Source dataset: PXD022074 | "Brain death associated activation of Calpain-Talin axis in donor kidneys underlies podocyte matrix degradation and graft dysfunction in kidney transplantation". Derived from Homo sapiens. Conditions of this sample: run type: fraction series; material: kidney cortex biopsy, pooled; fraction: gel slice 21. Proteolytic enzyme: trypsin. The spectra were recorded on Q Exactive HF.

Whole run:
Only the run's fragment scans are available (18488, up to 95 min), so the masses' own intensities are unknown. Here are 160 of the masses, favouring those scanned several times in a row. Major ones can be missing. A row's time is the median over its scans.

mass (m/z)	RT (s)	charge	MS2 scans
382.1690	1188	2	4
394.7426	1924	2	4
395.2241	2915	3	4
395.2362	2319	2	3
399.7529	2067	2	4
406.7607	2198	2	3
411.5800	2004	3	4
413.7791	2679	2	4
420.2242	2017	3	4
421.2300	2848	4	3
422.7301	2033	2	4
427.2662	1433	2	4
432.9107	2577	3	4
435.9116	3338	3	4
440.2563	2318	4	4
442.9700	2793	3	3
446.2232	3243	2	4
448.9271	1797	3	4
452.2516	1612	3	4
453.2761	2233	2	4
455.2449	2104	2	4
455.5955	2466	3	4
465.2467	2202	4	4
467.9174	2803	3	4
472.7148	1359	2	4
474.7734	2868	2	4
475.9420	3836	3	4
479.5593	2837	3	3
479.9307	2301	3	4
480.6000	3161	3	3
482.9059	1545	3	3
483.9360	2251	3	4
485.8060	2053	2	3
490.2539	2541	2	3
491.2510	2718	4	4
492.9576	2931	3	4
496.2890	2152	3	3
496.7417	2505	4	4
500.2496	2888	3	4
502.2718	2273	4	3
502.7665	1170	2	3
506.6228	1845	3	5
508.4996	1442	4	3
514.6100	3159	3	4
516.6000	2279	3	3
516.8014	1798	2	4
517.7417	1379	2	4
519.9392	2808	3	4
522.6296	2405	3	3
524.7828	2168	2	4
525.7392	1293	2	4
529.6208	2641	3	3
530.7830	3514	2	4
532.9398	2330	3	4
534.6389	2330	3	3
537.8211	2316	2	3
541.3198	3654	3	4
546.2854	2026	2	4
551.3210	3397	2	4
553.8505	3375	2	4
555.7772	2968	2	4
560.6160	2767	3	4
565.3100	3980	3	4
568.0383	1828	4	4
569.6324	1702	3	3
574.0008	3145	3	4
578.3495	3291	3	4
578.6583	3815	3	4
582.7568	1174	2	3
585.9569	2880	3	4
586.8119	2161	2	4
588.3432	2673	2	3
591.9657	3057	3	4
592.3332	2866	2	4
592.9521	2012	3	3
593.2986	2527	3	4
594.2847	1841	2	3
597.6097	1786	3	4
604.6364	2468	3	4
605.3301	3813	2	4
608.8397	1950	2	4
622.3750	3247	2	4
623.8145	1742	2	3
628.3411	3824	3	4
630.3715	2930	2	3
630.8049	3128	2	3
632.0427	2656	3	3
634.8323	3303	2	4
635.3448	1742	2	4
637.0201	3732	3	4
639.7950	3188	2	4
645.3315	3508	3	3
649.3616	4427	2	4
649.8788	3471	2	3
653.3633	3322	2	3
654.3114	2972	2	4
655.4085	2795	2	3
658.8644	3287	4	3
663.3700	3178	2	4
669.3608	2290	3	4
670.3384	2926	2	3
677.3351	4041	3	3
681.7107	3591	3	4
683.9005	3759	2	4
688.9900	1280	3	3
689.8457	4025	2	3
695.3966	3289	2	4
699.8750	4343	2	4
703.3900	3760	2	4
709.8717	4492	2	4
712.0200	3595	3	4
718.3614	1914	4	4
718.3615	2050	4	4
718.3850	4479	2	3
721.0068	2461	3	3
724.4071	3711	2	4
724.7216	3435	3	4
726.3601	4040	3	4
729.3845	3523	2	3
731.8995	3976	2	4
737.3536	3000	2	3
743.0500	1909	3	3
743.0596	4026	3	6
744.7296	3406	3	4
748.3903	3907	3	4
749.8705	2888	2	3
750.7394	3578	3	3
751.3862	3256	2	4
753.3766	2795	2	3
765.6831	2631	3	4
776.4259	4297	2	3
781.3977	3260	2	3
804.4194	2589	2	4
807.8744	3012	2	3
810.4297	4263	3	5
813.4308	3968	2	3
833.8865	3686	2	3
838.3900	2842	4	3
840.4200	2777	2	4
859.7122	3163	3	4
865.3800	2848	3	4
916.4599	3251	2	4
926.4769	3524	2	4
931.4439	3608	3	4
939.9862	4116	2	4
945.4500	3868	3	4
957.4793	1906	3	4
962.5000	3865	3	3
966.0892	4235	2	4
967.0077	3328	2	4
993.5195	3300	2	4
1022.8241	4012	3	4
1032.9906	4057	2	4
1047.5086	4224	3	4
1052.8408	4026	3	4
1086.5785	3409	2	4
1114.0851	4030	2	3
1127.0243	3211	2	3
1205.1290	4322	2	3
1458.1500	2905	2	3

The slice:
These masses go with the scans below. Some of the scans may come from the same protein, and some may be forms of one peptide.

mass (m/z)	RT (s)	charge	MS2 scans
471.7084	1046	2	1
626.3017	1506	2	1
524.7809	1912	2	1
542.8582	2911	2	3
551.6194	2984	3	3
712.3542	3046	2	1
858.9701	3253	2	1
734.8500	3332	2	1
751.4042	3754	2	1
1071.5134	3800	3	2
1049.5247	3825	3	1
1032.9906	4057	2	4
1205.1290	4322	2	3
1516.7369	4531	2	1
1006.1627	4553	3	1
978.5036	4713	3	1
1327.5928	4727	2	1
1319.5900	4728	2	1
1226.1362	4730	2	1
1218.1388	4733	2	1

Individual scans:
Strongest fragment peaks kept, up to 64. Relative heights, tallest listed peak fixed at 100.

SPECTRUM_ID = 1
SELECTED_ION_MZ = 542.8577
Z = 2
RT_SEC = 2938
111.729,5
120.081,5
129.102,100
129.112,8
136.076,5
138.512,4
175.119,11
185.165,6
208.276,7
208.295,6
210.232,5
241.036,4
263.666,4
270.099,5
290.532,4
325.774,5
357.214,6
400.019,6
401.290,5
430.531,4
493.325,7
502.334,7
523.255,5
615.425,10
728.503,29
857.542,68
Peptide candidates:
  VKELLTLIR 99%
Protein: Peroxisomal acyl-coenzyme A oxidase 1 (ACOX1, Q15067)
Fragment assignments: 857.54 y(7) | 728.50 y(6) | 175.12 y(1) | 615.43 y(5) | 129.11 R immonium | 502.33 y(4) | 493.33 y(8)++ | 357.21 b(3) | 401.29 y(3)

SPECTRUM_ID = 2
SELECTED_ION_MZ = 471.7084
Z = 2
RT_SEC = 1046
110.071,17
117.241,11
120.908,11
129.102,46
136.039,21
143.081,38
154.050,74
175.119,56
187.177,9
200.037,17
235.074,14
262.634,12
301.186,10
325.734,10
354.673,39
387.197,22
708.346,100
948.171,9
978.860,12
Peptide candidates:
  SM[Oxidation]PSHPDR 98%
Protein: Tumor necrosis factor ligand superfamily member 13 (TNFSF13, O75888) (or a close relative)
Fragment assignments: 708.35 y(6) | 175.12 y(1) | 354.67 y(6)++ | 387.20 y(3) | 110.07 H immonium | 235.07 b(2) | 262.63 y(4)++

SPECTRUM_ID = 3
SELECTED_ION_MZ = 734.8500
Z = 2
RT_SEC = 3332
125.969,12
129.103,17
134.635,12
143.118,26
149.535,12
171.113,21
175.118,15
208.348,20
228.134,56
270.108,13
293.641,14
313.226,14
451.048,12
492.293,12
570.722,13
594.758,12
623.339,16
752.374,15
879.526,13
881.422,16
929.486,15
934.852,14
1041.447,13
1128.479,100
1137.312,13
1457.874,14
Peptide candidates:
  VAGLSC[Carbamidomethyl]EEMGFLR 99%
Protein: Serine protease hepsin (HPN, P05981)
Fragment assignments: 1128.48 y(9) | 228.13 b(3) | 143.12 a(2) | 171.11 b(2) | 623.34 y(5) | 881.42 y(7) | 175.12 y(1) | 752.37 y(6) | 1041.45 y(8) | 492.29 y(4)

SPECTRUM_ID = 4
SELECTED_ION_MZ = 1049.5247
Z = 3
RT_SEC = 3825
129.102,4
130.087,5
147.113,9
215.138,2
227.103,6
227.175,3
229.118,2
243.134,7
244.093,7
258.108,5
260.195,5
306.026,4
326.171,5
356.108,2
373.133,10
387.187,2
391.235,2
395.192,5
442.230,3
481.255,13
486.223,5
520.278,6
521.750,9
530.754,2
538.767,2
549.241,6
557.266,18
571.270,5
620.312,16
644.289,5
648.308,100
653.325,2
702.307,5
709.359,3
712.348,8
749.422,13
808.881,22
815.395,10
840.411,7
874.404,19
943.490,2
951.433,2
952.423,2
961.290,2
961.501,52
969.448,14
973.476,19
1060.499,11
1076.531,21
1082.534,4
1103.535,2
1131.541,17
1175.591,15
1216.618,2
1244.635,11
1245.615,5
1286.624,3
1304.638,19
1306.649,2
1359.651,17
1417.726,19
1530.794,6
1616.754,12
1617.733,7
Peptide candidates:
  RDNYVPEVSALDQEIIEVDPDTKEMLK 99%
Protein: Small ribosomal subunit protein eS17 (RPS17, P08708)
Fragment assignments: 648.31 b(5) | 961.50 y(8) | 808.88 b(14)++ | 1076.53 y(9) | 1304.64 y(11) | 1417.73 y(12) | 973.48 b(8) | 874.40 b(7) | 557.27 b(10)-H2O++ | 1359.65 b(12) | 1131.54 b(10) | 620.31 a(5) | 1175.59 y(10) | 481.26 y(8)++ | 749.42 y(6) | 1616.75 b(14) | 1244.64 b(11) | 1060.50 b(9) | 373.13 int. DQE | 147.11 y(1) | 521.75 b(9)-H2O++ | 243.13 int. EI | 244.09 int. DQ | 1530.79 y(13) | 549.24 b(4) | 520.28 y(4) | 227.10 int. PE | 258.11 int. QE | 702.31 int. PDTKEM | 571.27 int. PDTKE | 260.20 y(2) | 326.17 int. VPE | 130.09 y(1)-NH3 | 129.10 y(1)-H2O | 709.36 y(12)++ | 442.23 int. PDTK | 1286.62 y(11)-H2O | 227.18 int. II | 215.14 int. EI-CO | 229.12 int. EV | 943.49 y(8)-H2O | 391.24 y(3) | 387.19 int. EVSA | 538.77 y(9)++ | 530.75 b(9)++

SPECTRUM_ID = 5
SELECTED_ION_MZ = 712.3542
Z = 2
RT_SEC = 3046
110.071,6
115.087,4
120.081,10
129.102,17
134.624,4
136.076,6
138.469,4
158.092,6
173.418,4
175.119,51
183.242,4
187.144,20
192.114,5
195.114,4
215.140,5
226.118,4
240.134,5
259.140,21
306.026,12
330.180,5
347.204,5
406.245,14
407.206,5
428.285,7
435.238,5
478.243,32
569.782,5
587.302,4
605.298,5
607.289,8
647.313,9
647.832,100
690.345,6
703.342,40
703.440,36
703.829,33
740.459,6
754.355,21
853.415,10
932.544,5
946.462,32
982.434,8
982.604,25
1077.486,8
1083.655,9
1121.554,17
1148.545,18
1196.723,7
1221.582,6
Peptide candidates:
  EGVREVFEMATR 99%
Protein: Rho-related GTP-binding protein RhoC (RHOC, P08134)
Fragment assignments: 647.83 y(11)++ | 175.12 y(1) | 703.34 parent-H2O++ | 703.83 parent-NH3++ | 478.24 y(4) | 946.46 b(8) | 754.36 y(6) | 259.14 y(2)-NH3 | 1148.55 b(10) | 1121.55 y(9)-NH3 | 120.08 F immonium | 853.42 y(7) | 607.29 y(5) | 1077.49 b(9) | 158.09 y(1)-NH3 | 330.18 y(3)-NH3 | 569.78 y(9)++ | 347.20 y(3)

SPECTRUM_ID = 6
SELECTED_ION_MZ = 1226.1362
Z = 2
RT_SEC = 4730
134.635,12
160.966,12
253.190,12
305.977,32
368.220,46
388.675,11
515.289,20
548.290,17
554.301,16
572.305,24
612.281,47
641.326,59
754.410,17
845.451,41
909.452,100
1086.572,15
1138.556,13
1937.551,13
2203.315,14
Peptide candidates:
  [Delta:H(2)C(2)]-LLDFGSLSNLQVTQPTVGM[Oxidation]NFK 40%
Protein: Small ribosomal subunit protein eS17 (RPS17, P08708), if the peptide is right
Fragment assignments: 909.45 y(8) | 641.33 b(6)-H2O | 612.28 y(5) | 368.22 b(3) | 845.45 y(8)-CH4SO | 572.31 b(5) | 515.29 b(4) | 754.41 b(7)-H2O | 554.30 b(5)-H2O | 1086.57 b(10) | 1138.56 y(10) | 253.19 b(2)

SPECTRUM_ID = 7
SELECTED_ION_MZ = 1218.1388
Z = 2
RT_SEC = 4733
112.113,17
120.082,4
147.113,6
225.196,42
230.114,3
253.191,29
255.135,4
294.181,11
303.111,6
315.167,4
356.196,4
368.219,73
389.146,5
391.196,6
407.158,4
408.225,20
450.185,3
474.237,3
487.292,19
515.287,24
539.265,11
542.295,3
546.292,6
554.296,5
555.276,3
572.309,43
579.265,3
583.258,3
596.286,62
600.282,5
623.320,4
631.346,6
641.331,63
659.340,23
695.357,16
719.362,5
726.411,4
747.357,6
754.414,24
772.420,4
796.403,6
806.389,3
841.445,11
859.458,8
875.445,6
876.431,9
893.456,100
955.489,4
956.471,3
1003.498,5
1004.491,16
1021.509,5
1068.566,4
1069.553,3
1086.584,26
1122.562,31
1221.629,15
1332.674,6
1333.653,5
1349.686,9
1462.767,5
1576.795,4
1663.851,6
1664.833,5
Peptide candidates:
  [Delta:H(2)C(2)]-LLDFGSLSNLQVTQPTVGMNFK 90%
Protein: Small ribosomal subunit protein eS17 (RPS17, P08708)
Fragment assignments: 893.46 y(8) | 368.22 b(3) | 641.33 b(6)-H2O | 596.29 y(5) | 572.31 b(5) | 225.20 a(2) | 1122.56 y(10) | 253.19 b(2) | 1086.58 b(10) | 515.29 b(4) | 754.41 b(7)-H2O | 659.34 b(6) | 408.23 y(3) | 487.29 a(4) | 112.11 a(1) | 695.36 y(6) | 1004.49 y(9)-NH3 | 1221.63 y(11) | 294.18 y(2) | 539.27 y(4) | 841.45 b(8)-H2O | 1349.69 y(12) | 876.43 y(8)-NH3 | 859.46 b(8) | 1663.85 y(15) | 391.20 y(3)-NH3 | 1332.67 y(12)-NH3 | 147.11 y(1) | 875.45 y(8)-H2O | 796.40 y(7) | 303.11 int. GMN | 631.35 a(6) | 600.28 int. PTVGMN | 1003.50 y(9)-H2O | 1021.51 y(9) | 1462.77 y(13) | 554.30 b(5)-H2O | 772.42 b(7) | 120.08 F immonium | 1068.57 b(10)-H2O | 955.49 b(9)-H2O | 356.20 int. NLQ | 315.17 int. LSN | 407.16 int. DFGS | 1069.55 b(10)-NH3 | 230.11 int. TQ | 579.27 y(5)-NH3 | 956.47 b(9)-NH3 | 450.19 int. GMNF

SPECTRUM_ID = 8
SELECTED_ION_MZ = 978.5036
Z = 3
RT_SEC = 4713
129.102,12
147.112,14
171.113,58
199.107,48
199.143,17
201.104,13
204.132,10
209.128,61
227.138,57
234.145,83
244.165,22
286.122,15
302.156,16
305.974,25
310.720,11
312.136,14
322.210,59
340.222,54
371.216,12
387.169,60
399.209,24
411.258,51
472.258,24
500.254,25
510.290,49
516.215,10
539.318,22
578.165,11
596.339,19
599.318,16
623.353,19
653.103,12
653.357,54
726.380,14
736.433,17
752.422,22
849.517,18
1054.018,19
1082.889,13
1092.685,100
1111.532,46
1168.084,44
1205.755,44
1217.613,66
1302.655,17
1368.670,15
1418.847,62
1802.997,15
Peptide candidates:
  TPMGIVLDALEQQEEGINRLTDYISK 90%
Protein: PRA1 family protein 3 (ARL6IP5, O75915)
Fragment assignments: 234.15 y(2) | 1217.61 y(21)++ | 387.17 b(4) | 171.11 a(2) | 510.29 y(4) | 199.11 b(2) | 1111.53 y(19)++ | 1168.08 y(20)++ | 500.25 b(5) | 472.26 a(5) | 1054.02 y(18)++ | 1302.66 y(23)++ | 302.16 a(3) | 599.32 b(6) | 286.12 int. PMG | 312.14 b(3)-H2O | 726.38 y(6) | 147.11 y(1) | 129.10 y(1)-H2O

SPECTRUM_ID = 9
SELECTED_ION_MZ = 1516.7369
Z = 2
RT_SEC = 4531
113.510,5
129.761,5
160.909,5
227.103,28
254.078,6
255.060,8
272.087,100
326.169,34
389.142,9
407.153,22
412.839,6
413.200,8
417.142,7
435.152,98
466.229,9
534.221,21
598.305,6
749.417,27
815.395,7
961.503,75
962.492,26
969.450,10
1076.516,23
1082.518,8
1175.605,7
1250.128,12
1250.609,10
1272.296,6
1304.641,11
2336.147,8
Peptide candidates:
  [Acetyl]-DNYVPEVSALDQEIIEVDPDTKEMLK 35%
Protein: Small ribosomal subunit protein eS17 (RPS17, P08708), if the peptide is right
Fragment assignments: 272.09 b(2) | 435.15 b(3) | 961.50 y(8) | 326.17 int. VPE | 227.10 int. PE | 749.42 y(6) | 1076.52 y(9) | 407.15 a(3) | 534.22 b(4) | 1250.13 y(22)++ | 1304.64 y(11) | 413.20 int. PEVS | 255.06 b(2)-NH3 | 1175.61 y(10) | 417.14 b(3)-H2O | 254.08 b(2)-H2O

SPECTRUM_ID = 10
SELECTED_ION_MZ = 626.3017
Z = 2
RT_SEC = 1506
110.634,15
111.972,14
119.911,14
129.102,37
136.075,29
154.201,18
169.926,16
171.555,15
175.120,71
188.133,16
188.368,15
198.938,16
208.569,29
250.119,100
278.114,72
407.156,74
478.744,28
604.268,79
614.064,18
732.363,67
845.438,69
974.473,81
Peptide candidates:
  NYEIKNEADR 99%
Protein: Actin-related protein 2/3 complex subunit 3 (ARPC3, O15145)
Fragment assignments: 250.12 a(2) | 604.27 y(5) | 407.16 b(3) | 278.11 b(2) | 175.12 y(1) | 845.44 y(7) | 732.36 y(6) | 136.08 Y immonium | 478.74 y(8)-H2O++

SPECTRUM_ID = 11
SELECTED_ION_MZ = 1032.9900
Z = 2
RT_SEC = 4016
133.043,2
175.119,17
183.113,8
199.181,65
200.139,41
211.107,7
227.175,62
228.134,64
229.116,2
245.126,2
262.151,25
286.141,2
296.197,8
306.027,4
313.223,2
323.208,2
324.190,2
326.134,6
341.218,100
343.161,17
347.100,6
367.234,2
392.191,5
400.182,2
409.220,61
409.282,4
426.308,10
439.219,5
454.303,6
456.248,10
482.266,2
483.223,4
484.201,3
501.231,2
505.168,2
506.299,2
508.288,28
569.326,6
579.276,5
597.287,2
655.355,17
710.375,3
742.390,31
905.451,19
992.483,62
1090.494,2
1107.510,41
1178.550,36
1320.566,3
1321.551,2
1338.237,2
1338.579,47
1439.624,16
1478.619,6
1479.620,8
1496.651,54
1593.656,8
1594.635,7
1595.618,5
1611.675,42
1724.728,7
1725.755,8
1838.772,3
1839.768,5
Peptide candidates:
  LLNLDGTC[Carbamidomethyl]ADSYSFVFSR 99%
Protein: Retinol-binding protein 4 (RBP4, P02753)
Fragment assignments: 341.22 b(3) | 199.18 a(2) | 228.13 int. LN | 992.48 y(8) | 227.18 b(2) | 409.22 y(3) | 1496.65 y(13) | 1338.58 y(11) | 1611.68 y(14) | 200.14 int. LN-CO | 1107.51 y(9) | 1178.55 y(10) | 742.39 y(6) | 508.29 y(4) | 262.15 y(2) | 905.45 y(7) | 175.12 y(1) | 655.36 y(5) | 343.16 int. NLD | 1439.62 y(12) | 426.31 a(4) | 456.25 int. LNLD | 1593.66 y(14)-H2O | 1479.62 y(13)-NH3 | 1594.64 y(14)-NH3 | 454.30 b(4) | 569.33 b(5) | 347.10 int. C[Carbamidomethyl]AD | 392.19 y(3)-NH3 | 1320.57 y(11)-H2O | 710.38 b(7)-NH3 | 245.13 y(2)-NH3 | 324.19 b(3)-NH3 | 133.04 C(cam) immonium | 1321.55 y(11)-NH3 | 1090.49 y(9)-NH3 | 313.22 a(3) | 229.12 int. LD | 323.21 b(3)-H2O | 400.18 int. NLDG | 286.14 int. LDG

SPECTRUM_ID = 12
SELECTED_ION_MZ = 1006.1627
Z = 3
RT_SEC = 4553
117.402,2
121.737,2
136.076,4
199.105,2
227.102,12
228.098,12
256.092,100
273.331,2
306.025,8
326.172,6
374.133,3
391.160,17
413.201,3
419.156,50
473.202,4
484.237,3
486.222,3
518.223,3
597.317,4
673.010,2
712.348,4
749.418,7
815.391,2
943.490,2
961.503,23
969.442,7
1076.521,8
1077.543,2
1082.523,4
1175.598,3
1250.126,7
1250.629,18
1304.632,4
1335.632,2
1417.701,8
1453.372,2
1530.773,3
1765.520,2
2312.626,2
Peptide candidates:
  [Delta:H(2)C(2)]-DNYVPEVSALDQEIIEVDPDTKEMLK 40%
Protein: Small ribosomal subunit protein eS17 (RPS17, P08708), if the peptide is right
Fragment assignments: 256.09 b(2) | 419.16 b(3) | 961.50 y(8) | 1250.63 y(22)++ isotope | 391.16 a(3) | 227.10 int. PE | 228.10 a(2) | 1076.52 y(9) | 1417.70 y(12) | 1250.13 y(22)++ | 749.42 y(6) | 326.17 int. VPE | 1304.63 y(11) | 136.08 Y immonium | 413.20 int. PEVS | 518.22 b(4) | 1175.60 y(10) | 484.24 int. PEVSA | 943.49 y(8)-H2O

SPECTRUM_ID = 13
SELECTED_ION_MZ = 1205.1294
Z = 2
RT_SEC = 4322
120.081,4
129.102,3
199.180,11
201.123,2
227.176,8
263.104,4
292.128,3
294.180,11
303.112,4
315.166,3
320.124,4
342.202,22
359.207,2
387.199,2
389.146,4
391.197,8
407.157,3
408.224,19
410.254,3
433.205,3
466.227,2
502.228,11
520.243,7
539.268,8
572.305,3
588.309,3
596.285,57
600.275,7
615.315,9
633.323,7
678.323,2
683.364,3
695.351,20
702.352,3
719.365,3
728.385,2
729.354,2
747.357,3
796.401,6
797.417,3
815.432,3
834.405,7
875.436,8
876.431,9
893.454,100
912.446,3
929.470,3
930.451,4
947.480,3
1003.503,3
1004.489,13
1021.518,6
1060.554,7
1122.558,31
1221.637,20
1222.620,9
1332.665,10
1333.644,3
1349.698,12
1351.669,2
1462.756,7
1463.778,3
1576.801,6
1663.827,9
Relative to scan 7, this peptide measures about 26.02 Da lighter. The peaks in common include that scan's y(7), y(8), y(9), y(10), y(11), y(12), y(13) and y(15). Moved by the same mass: that scan's b(2) to 227.18, b(3) to 342.20, b(6) to 633.32, b(10) to 1060.55.
Peptide candidates:
  LLDFGSLSNLQVTQPTVGMNFK 99%
Protein: Small ribosomal subunit protein eS17 (RPS17, P08708)
Fragment assignments: 893.45 y(8) | 596.29 y(5) | 1122.56 y(10) | 342.20 b(3) | 1221.64 y(11) | 695.35 y(6) | 408.22 y(3) | 1004.49 y(9)-NH3 | 1349.70 y(12) | 199.18 a(2) | 294.18 y(2) | 1332.67 y(12)-NH3 | 1663.83 y(15) | 876.43 y(8)-NH3 | 615.32 b(6)-H2O | 227.18 b(2) | 391.20 y(3)-NH3 | 875.44 y(8)-H2O | 539.27 y(4) | 633.32 b(6) | 1462.76 y(13) | 1060.55 b(10) | 796.40 y(7) | 1576.80 y(14) | 1021.52 y(9) | 303.11 int. GMN | 263.10 int. DF | 120.08 F immonium | 930.45 b(9)-NH3 | 320.12 int. DFG | 315.17 int. LSN | 947.48 b(9) | 929.47 b(9)-H2O | 815.43 b(8)-H2O | 292.13 int. FGS | 407.16 int. DFGS | 1003.50 y(9)-H2O | 433.21 int. LDFG | 129.10 y(1)-H2O | 678.32 y(6)-NH3 | 728.39 b(7)-H2O | 201.12 int. SL

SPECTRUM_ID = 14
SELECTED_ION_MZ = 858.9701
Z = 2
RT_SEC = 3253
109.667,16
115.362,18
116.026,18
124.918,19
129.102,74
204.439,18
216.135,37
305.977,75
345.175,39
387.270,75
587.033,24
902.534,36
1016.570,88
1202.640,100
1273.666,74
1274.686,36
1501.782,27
Peptide candidates:
  SKEVAWNLTSVDLVR 99%
Protein: Peroxisomal acyl-coenzyme A oxidase 1 (ACOX1, Q15067)
Fragment assignments: 1202.64 y(10) | 1016.57 y(9) | 387.27 y(3) | 1273.67 y(11) | 345.18 b(3) | 216.14 b(2) | 902.53 y(8) | 1501.78 y(13)

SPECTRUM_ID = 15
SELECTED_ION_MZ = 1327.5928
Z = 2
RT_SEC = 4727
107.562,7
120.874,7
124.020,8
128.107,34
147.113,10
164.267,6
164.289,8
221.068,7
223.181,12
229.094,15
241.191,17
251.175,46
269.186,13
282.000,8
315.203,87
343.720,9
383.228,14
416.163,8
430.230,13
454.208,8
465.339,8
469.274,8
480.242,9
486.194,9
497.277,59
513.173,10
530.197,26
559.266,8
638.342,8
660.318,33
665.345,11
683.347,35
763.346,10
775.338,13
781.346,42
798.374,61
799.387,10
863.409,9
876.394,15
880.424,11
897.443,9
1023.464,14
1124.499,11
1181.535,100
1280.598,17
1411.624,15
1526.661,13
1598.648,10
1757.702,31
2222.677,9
Peptide candidates:
  [Acetyl]-LLNNWDVC[Carbamidomethyl]ADMVGTFTDTEDPAK 90%
Protein: Retinol-binding protein 4 (RBP4, P02753)
Fragment assignments: 1181.54 y(11) | 315.20 y(3) | 798.37 b(6) | 497.28 b(4) | 251.18 b(2)-H2O | 781.35 b(6)-NH3 | 683.35 b(5) | 128.11 a(1) | 660.32 y(6) | 1757.70 y(16) | 530.20 int. NNWD | 241.19 a(2) | 1280.60 y(12) | 229.09 int. NN | 876.39 y(8) | 1411.62 y(13) | 383.23 b(3) | 1023.46 y(9) | 269.19 b(2) | 430.23 y(4) | 1526.66 y(14) | 775.34 y(7) | 880.42 b(7)-NH3 | 1124.50 y(10) | 665.35 b(5)-H2O | 147.11 y(1) | 897.44 b(7) | 480.24 b(4)-NH3 | 559.27 y(5) | 469.27 a(4)

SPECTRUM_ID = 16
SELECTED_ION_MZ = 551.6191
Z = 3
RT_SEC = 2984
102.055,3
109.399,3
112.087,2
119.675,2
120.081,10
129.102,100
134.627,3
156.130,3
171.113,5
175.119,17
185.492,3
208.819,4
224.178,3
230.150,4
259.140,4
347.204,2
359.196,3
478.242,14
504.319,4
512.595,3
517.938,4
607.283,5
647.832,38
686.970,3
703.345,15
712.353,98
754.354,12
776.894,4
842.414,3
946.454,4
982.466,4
Compared with scan 5, this peptide measures about 229.14 Da heavier. The peaks in common include that scan's y(1), y(3), y(4), y(5), y(6) and y(11)++.
Peptide candidates:
  TKEGVREVFEMATR 99%
Protein: Rho-related GTP-binding protein RhoC (RHOC, P08134)
Fragment assignments: 712.35 y(12)++ | 647.83 y(11)++ | 175.12 y(1) | 703.35 y(12)-H2O++ | 478.24 y(4) | 754.35 y(6) | 120.08 F immonium | 607.28 y(5) | 230.15 b(2) | 259.14 y(2)-NH3 | 517.94 y(13)+++ | 982.47 y(8) | 359.20 b(3) | 102.06 E immonium | 347.20 y(3) | 112.09 R-NH3 immonium

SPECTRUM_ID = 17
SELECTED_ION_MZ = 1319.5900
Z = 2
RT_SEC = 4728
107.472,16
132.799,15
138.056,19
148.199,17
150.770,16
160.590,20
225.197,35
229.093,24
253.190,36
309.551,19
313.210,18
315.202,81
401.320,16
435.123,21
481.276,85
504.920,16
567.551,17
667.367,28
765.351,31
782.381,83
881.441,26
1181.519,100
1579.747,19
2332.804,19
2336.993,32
Peptide candidates:
  [Delta:H(2)C(2)]-LLNNWDVC[Carbamidomethyl]ADMVGTFTDTEDPAK 40%
Protein: Retinol-binding protein 4 (RBP4, P02753), if the peptide is right
Fragment assignments: 1181.52 y(11) | 481.28 b(4) | 782.38 b(6) | 315.20 y(3) | 253.19 b(2) | 225.20 a(2) | 765.35 b(6)-NH3 | 881.44 b(7) | 229.09 int. NN

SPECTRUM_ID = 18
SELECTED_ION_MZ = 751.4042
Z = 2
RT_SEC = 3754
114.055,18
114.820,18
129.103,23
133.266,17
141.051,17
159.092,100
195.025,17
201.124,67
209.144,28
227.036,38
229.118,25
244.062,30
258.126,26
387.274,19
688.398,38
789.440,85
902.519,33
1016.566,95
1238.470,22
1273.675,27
Against scan 14, this peptide measures about 215.13 Da lighter. Shared peaks include that scan's y(3), y(8), y(9) and y(11).
Peptide candidates:
  EVAWNLTSVDLVR 99%
Protein: Peroxisomal acyl-coenzyme A oxidase 1 (ACOX1, Q15067)
Fragment assignments: 159.09 W immonium | 1016.57 y(9) | 789.44 y(7) | 201.12 a(2) | 688.40 y(6) | 902.52 y(8) | 1273.68 y(11) | 229.12 b(2) | 387.27 y(3)

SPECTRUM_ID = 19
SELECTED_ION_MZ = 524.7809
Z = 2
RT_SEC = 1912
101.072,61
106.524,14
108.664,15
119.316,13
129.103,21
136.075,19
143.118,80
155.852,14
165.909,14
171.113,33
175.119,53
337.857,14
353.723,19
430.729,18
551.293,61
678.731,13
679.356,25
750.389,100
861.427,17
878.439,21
Peptide candidates:
  GLQAQGYGVR 99%
Protein: Tumor necrosis factor ligand superfamily member 13 (TNFSF13, O75888) (or a close relative)
Fragment assignments: 750.39 y(7) | 143.12 a(2) | 551.29 y(5) | 101.07 Q immonium | 175.12 y(1) | 171.11 b(2) | 679.36 y(6) | 136.08 Y immonium | 861.43 y(8)-NH3

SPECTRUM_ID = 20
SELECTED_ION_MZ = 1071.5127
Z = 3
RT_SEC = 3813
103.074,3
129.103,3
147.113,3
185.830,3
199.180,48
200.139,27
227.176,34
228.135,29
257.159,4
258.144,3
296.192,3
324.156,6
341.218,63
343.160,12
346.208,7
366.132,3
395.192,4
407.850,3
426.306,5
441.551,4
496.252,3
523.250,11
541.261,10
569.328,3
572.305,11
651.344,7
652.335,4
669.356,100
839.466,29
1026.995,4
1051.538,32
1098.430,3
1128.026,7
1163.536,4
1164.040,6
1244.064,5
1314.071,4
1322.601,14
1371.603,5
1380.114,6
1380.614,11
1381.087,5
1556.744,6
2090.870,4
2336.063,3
Relative to scan 11, the neutral mass is about 1147.55 Da heavier. Recurring here: that scan's b(2), b(3) and b(5).
Peptide candidates:
  LLNLDGTC[Carbamidomethyl]ADSYSFVFSRDPN[Deamidated]GLPPEAQK 98%
Protein: Retinol-binding protein 4 (RBP4, P02753)
Fragment assignments: 669.36 y(6) | 341.22 b(3) | 199.18 a(2) | 227.18 b(2) | 1051.54 y(10) | 839.47 y(8) | 228.14 int. LN | 200.14 int. LN-CO | 1322.60 y(24)++ | 343.16 int. NLD | 572.31 y(5) | 523.25 int. PPEAQ | 1380.61 y(25)++ isotope | 651.34 y(6)-H2O | 346.21 y(3) | 1128.03 y(20)++ | 324.16 int. PPE | 1380.11 y(25)++ | 1371.60 y(25)-NH3++ | 652.34 y(6)-NH3 | 1027.00 y(18)++ | 395.19 int. PPEA | 257.16 y(2)-H2O | 569.33 b(5) | 147.11 y(1) | 258.14 y(2)-NH3 | 129.10 y(1)-H2O | 366.13 int. DSY

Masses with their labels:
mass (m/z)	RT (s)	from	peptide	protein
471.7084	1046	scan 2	SM[Oxidation]PSHPDR	TNFSF13 (or a close relative)
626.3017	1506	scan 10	NYEIKNEADR	ARPC3
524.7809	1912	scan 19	GLQAQGYGVR	TNFSF13 (or a close relative)
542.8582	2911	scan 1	VKELLTLIR	ACOX1
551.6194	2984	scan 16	TKEGVREVFEMATR	RHOC
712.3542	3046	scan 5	EGVREVFEMATR	RHOC
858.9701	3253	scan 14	SKEVAWNLTSVDLVR	ACOX1
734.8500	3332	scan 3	VAGLSC[Carbamidomethyl]EEMGFLR	HPN
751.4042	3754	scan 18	EVAWNLTSVDLVR	ACOX1
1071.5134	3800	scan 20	LLNLDGTC[Carbamidomethyl]ADSYSFVFSRDPN[Deamidated]GLPPEAQK	RBP4
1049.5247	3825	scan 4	RDNYVPEVSALDQEIIEVDPDTKEMLK	RPS17
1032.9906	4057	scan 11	LLNLDGTC[Carbamidomethyl]ADSYSFVFSR	RBP4
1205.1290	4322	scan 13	LLDFGSLSNLQVTQPTVGMNFK	RPS17
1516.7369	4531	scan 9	[Acetyl]-DNYVPEVSALDQEIIEVDPDTKEMLK (only a guess)	RPS17, if the peptide is right
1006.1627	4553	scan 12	[Delta:H(2)C(2)]-DNYVPEVSALDQEIIEVDPDTKEMLK (only a guess)	RPS17, if the peptide is right
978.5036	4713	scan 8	TPMGIVLDALEQQEEGINRLTDYISK	ARL6IP5
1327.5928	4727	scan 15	[Acetyl]-LLNNWDVC[Carbamidomethyl]ADMVGTFTDTEDPAK	RBP4
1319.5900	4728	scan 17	[Delta:H(2)C(2)]-LLNNWDVC[Carbamidomethyl]ADMVGTFTDTEDPAK (only a guess)	RBP4, if the peptide is right
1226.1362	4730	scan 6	[Delta:H(2)C(2)]-LLDFGSLSNLQVTQPTVGM[Oxidation]NFK (only a guess)	RPS17, if the peptide is right
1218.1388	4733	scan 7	[Delta:H(2)C(2)]-LLDFGSLSNLQVTQPTVGMNFK	RPS17

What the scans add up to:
- Scans 1, 14 and 18: 3 peptides of Peroxisomal acyl-coenzyme A oxidase 1 (ACOX1, Q15067). These scans cover residues 511-525 and 592-600 of its 660 residues.
- Scans 2 and 19: 2 peptides of Tumor necrosis factor ligand superfamily member 13 (TNFSF13, O75888). These scans cover residues 147-156 and 199-206 of its 250 residues. Each could also come from a close relative.
- Scans 4, 7 and 13: 2 peptides of Small ribosomal subunit protein eS17 (RPS17, P08708). These scans cover residues 81-129 of its 135 residues. Scans 6, 9 and 12 may belong here too.
- Scans 5 and 16: 2 peptides of Rho-related GTP-binding protein RhoC (RHOC, P08134). These scans cover residues 163-176 of its 193 residues.
- Scans 11, 15 and 20: 3 peptides of Retinol-binding protein 4 (RBP4, P02753). These scans cover residues 81-103 and 140-168 of its 201 residues. Scan 17 may belong here too.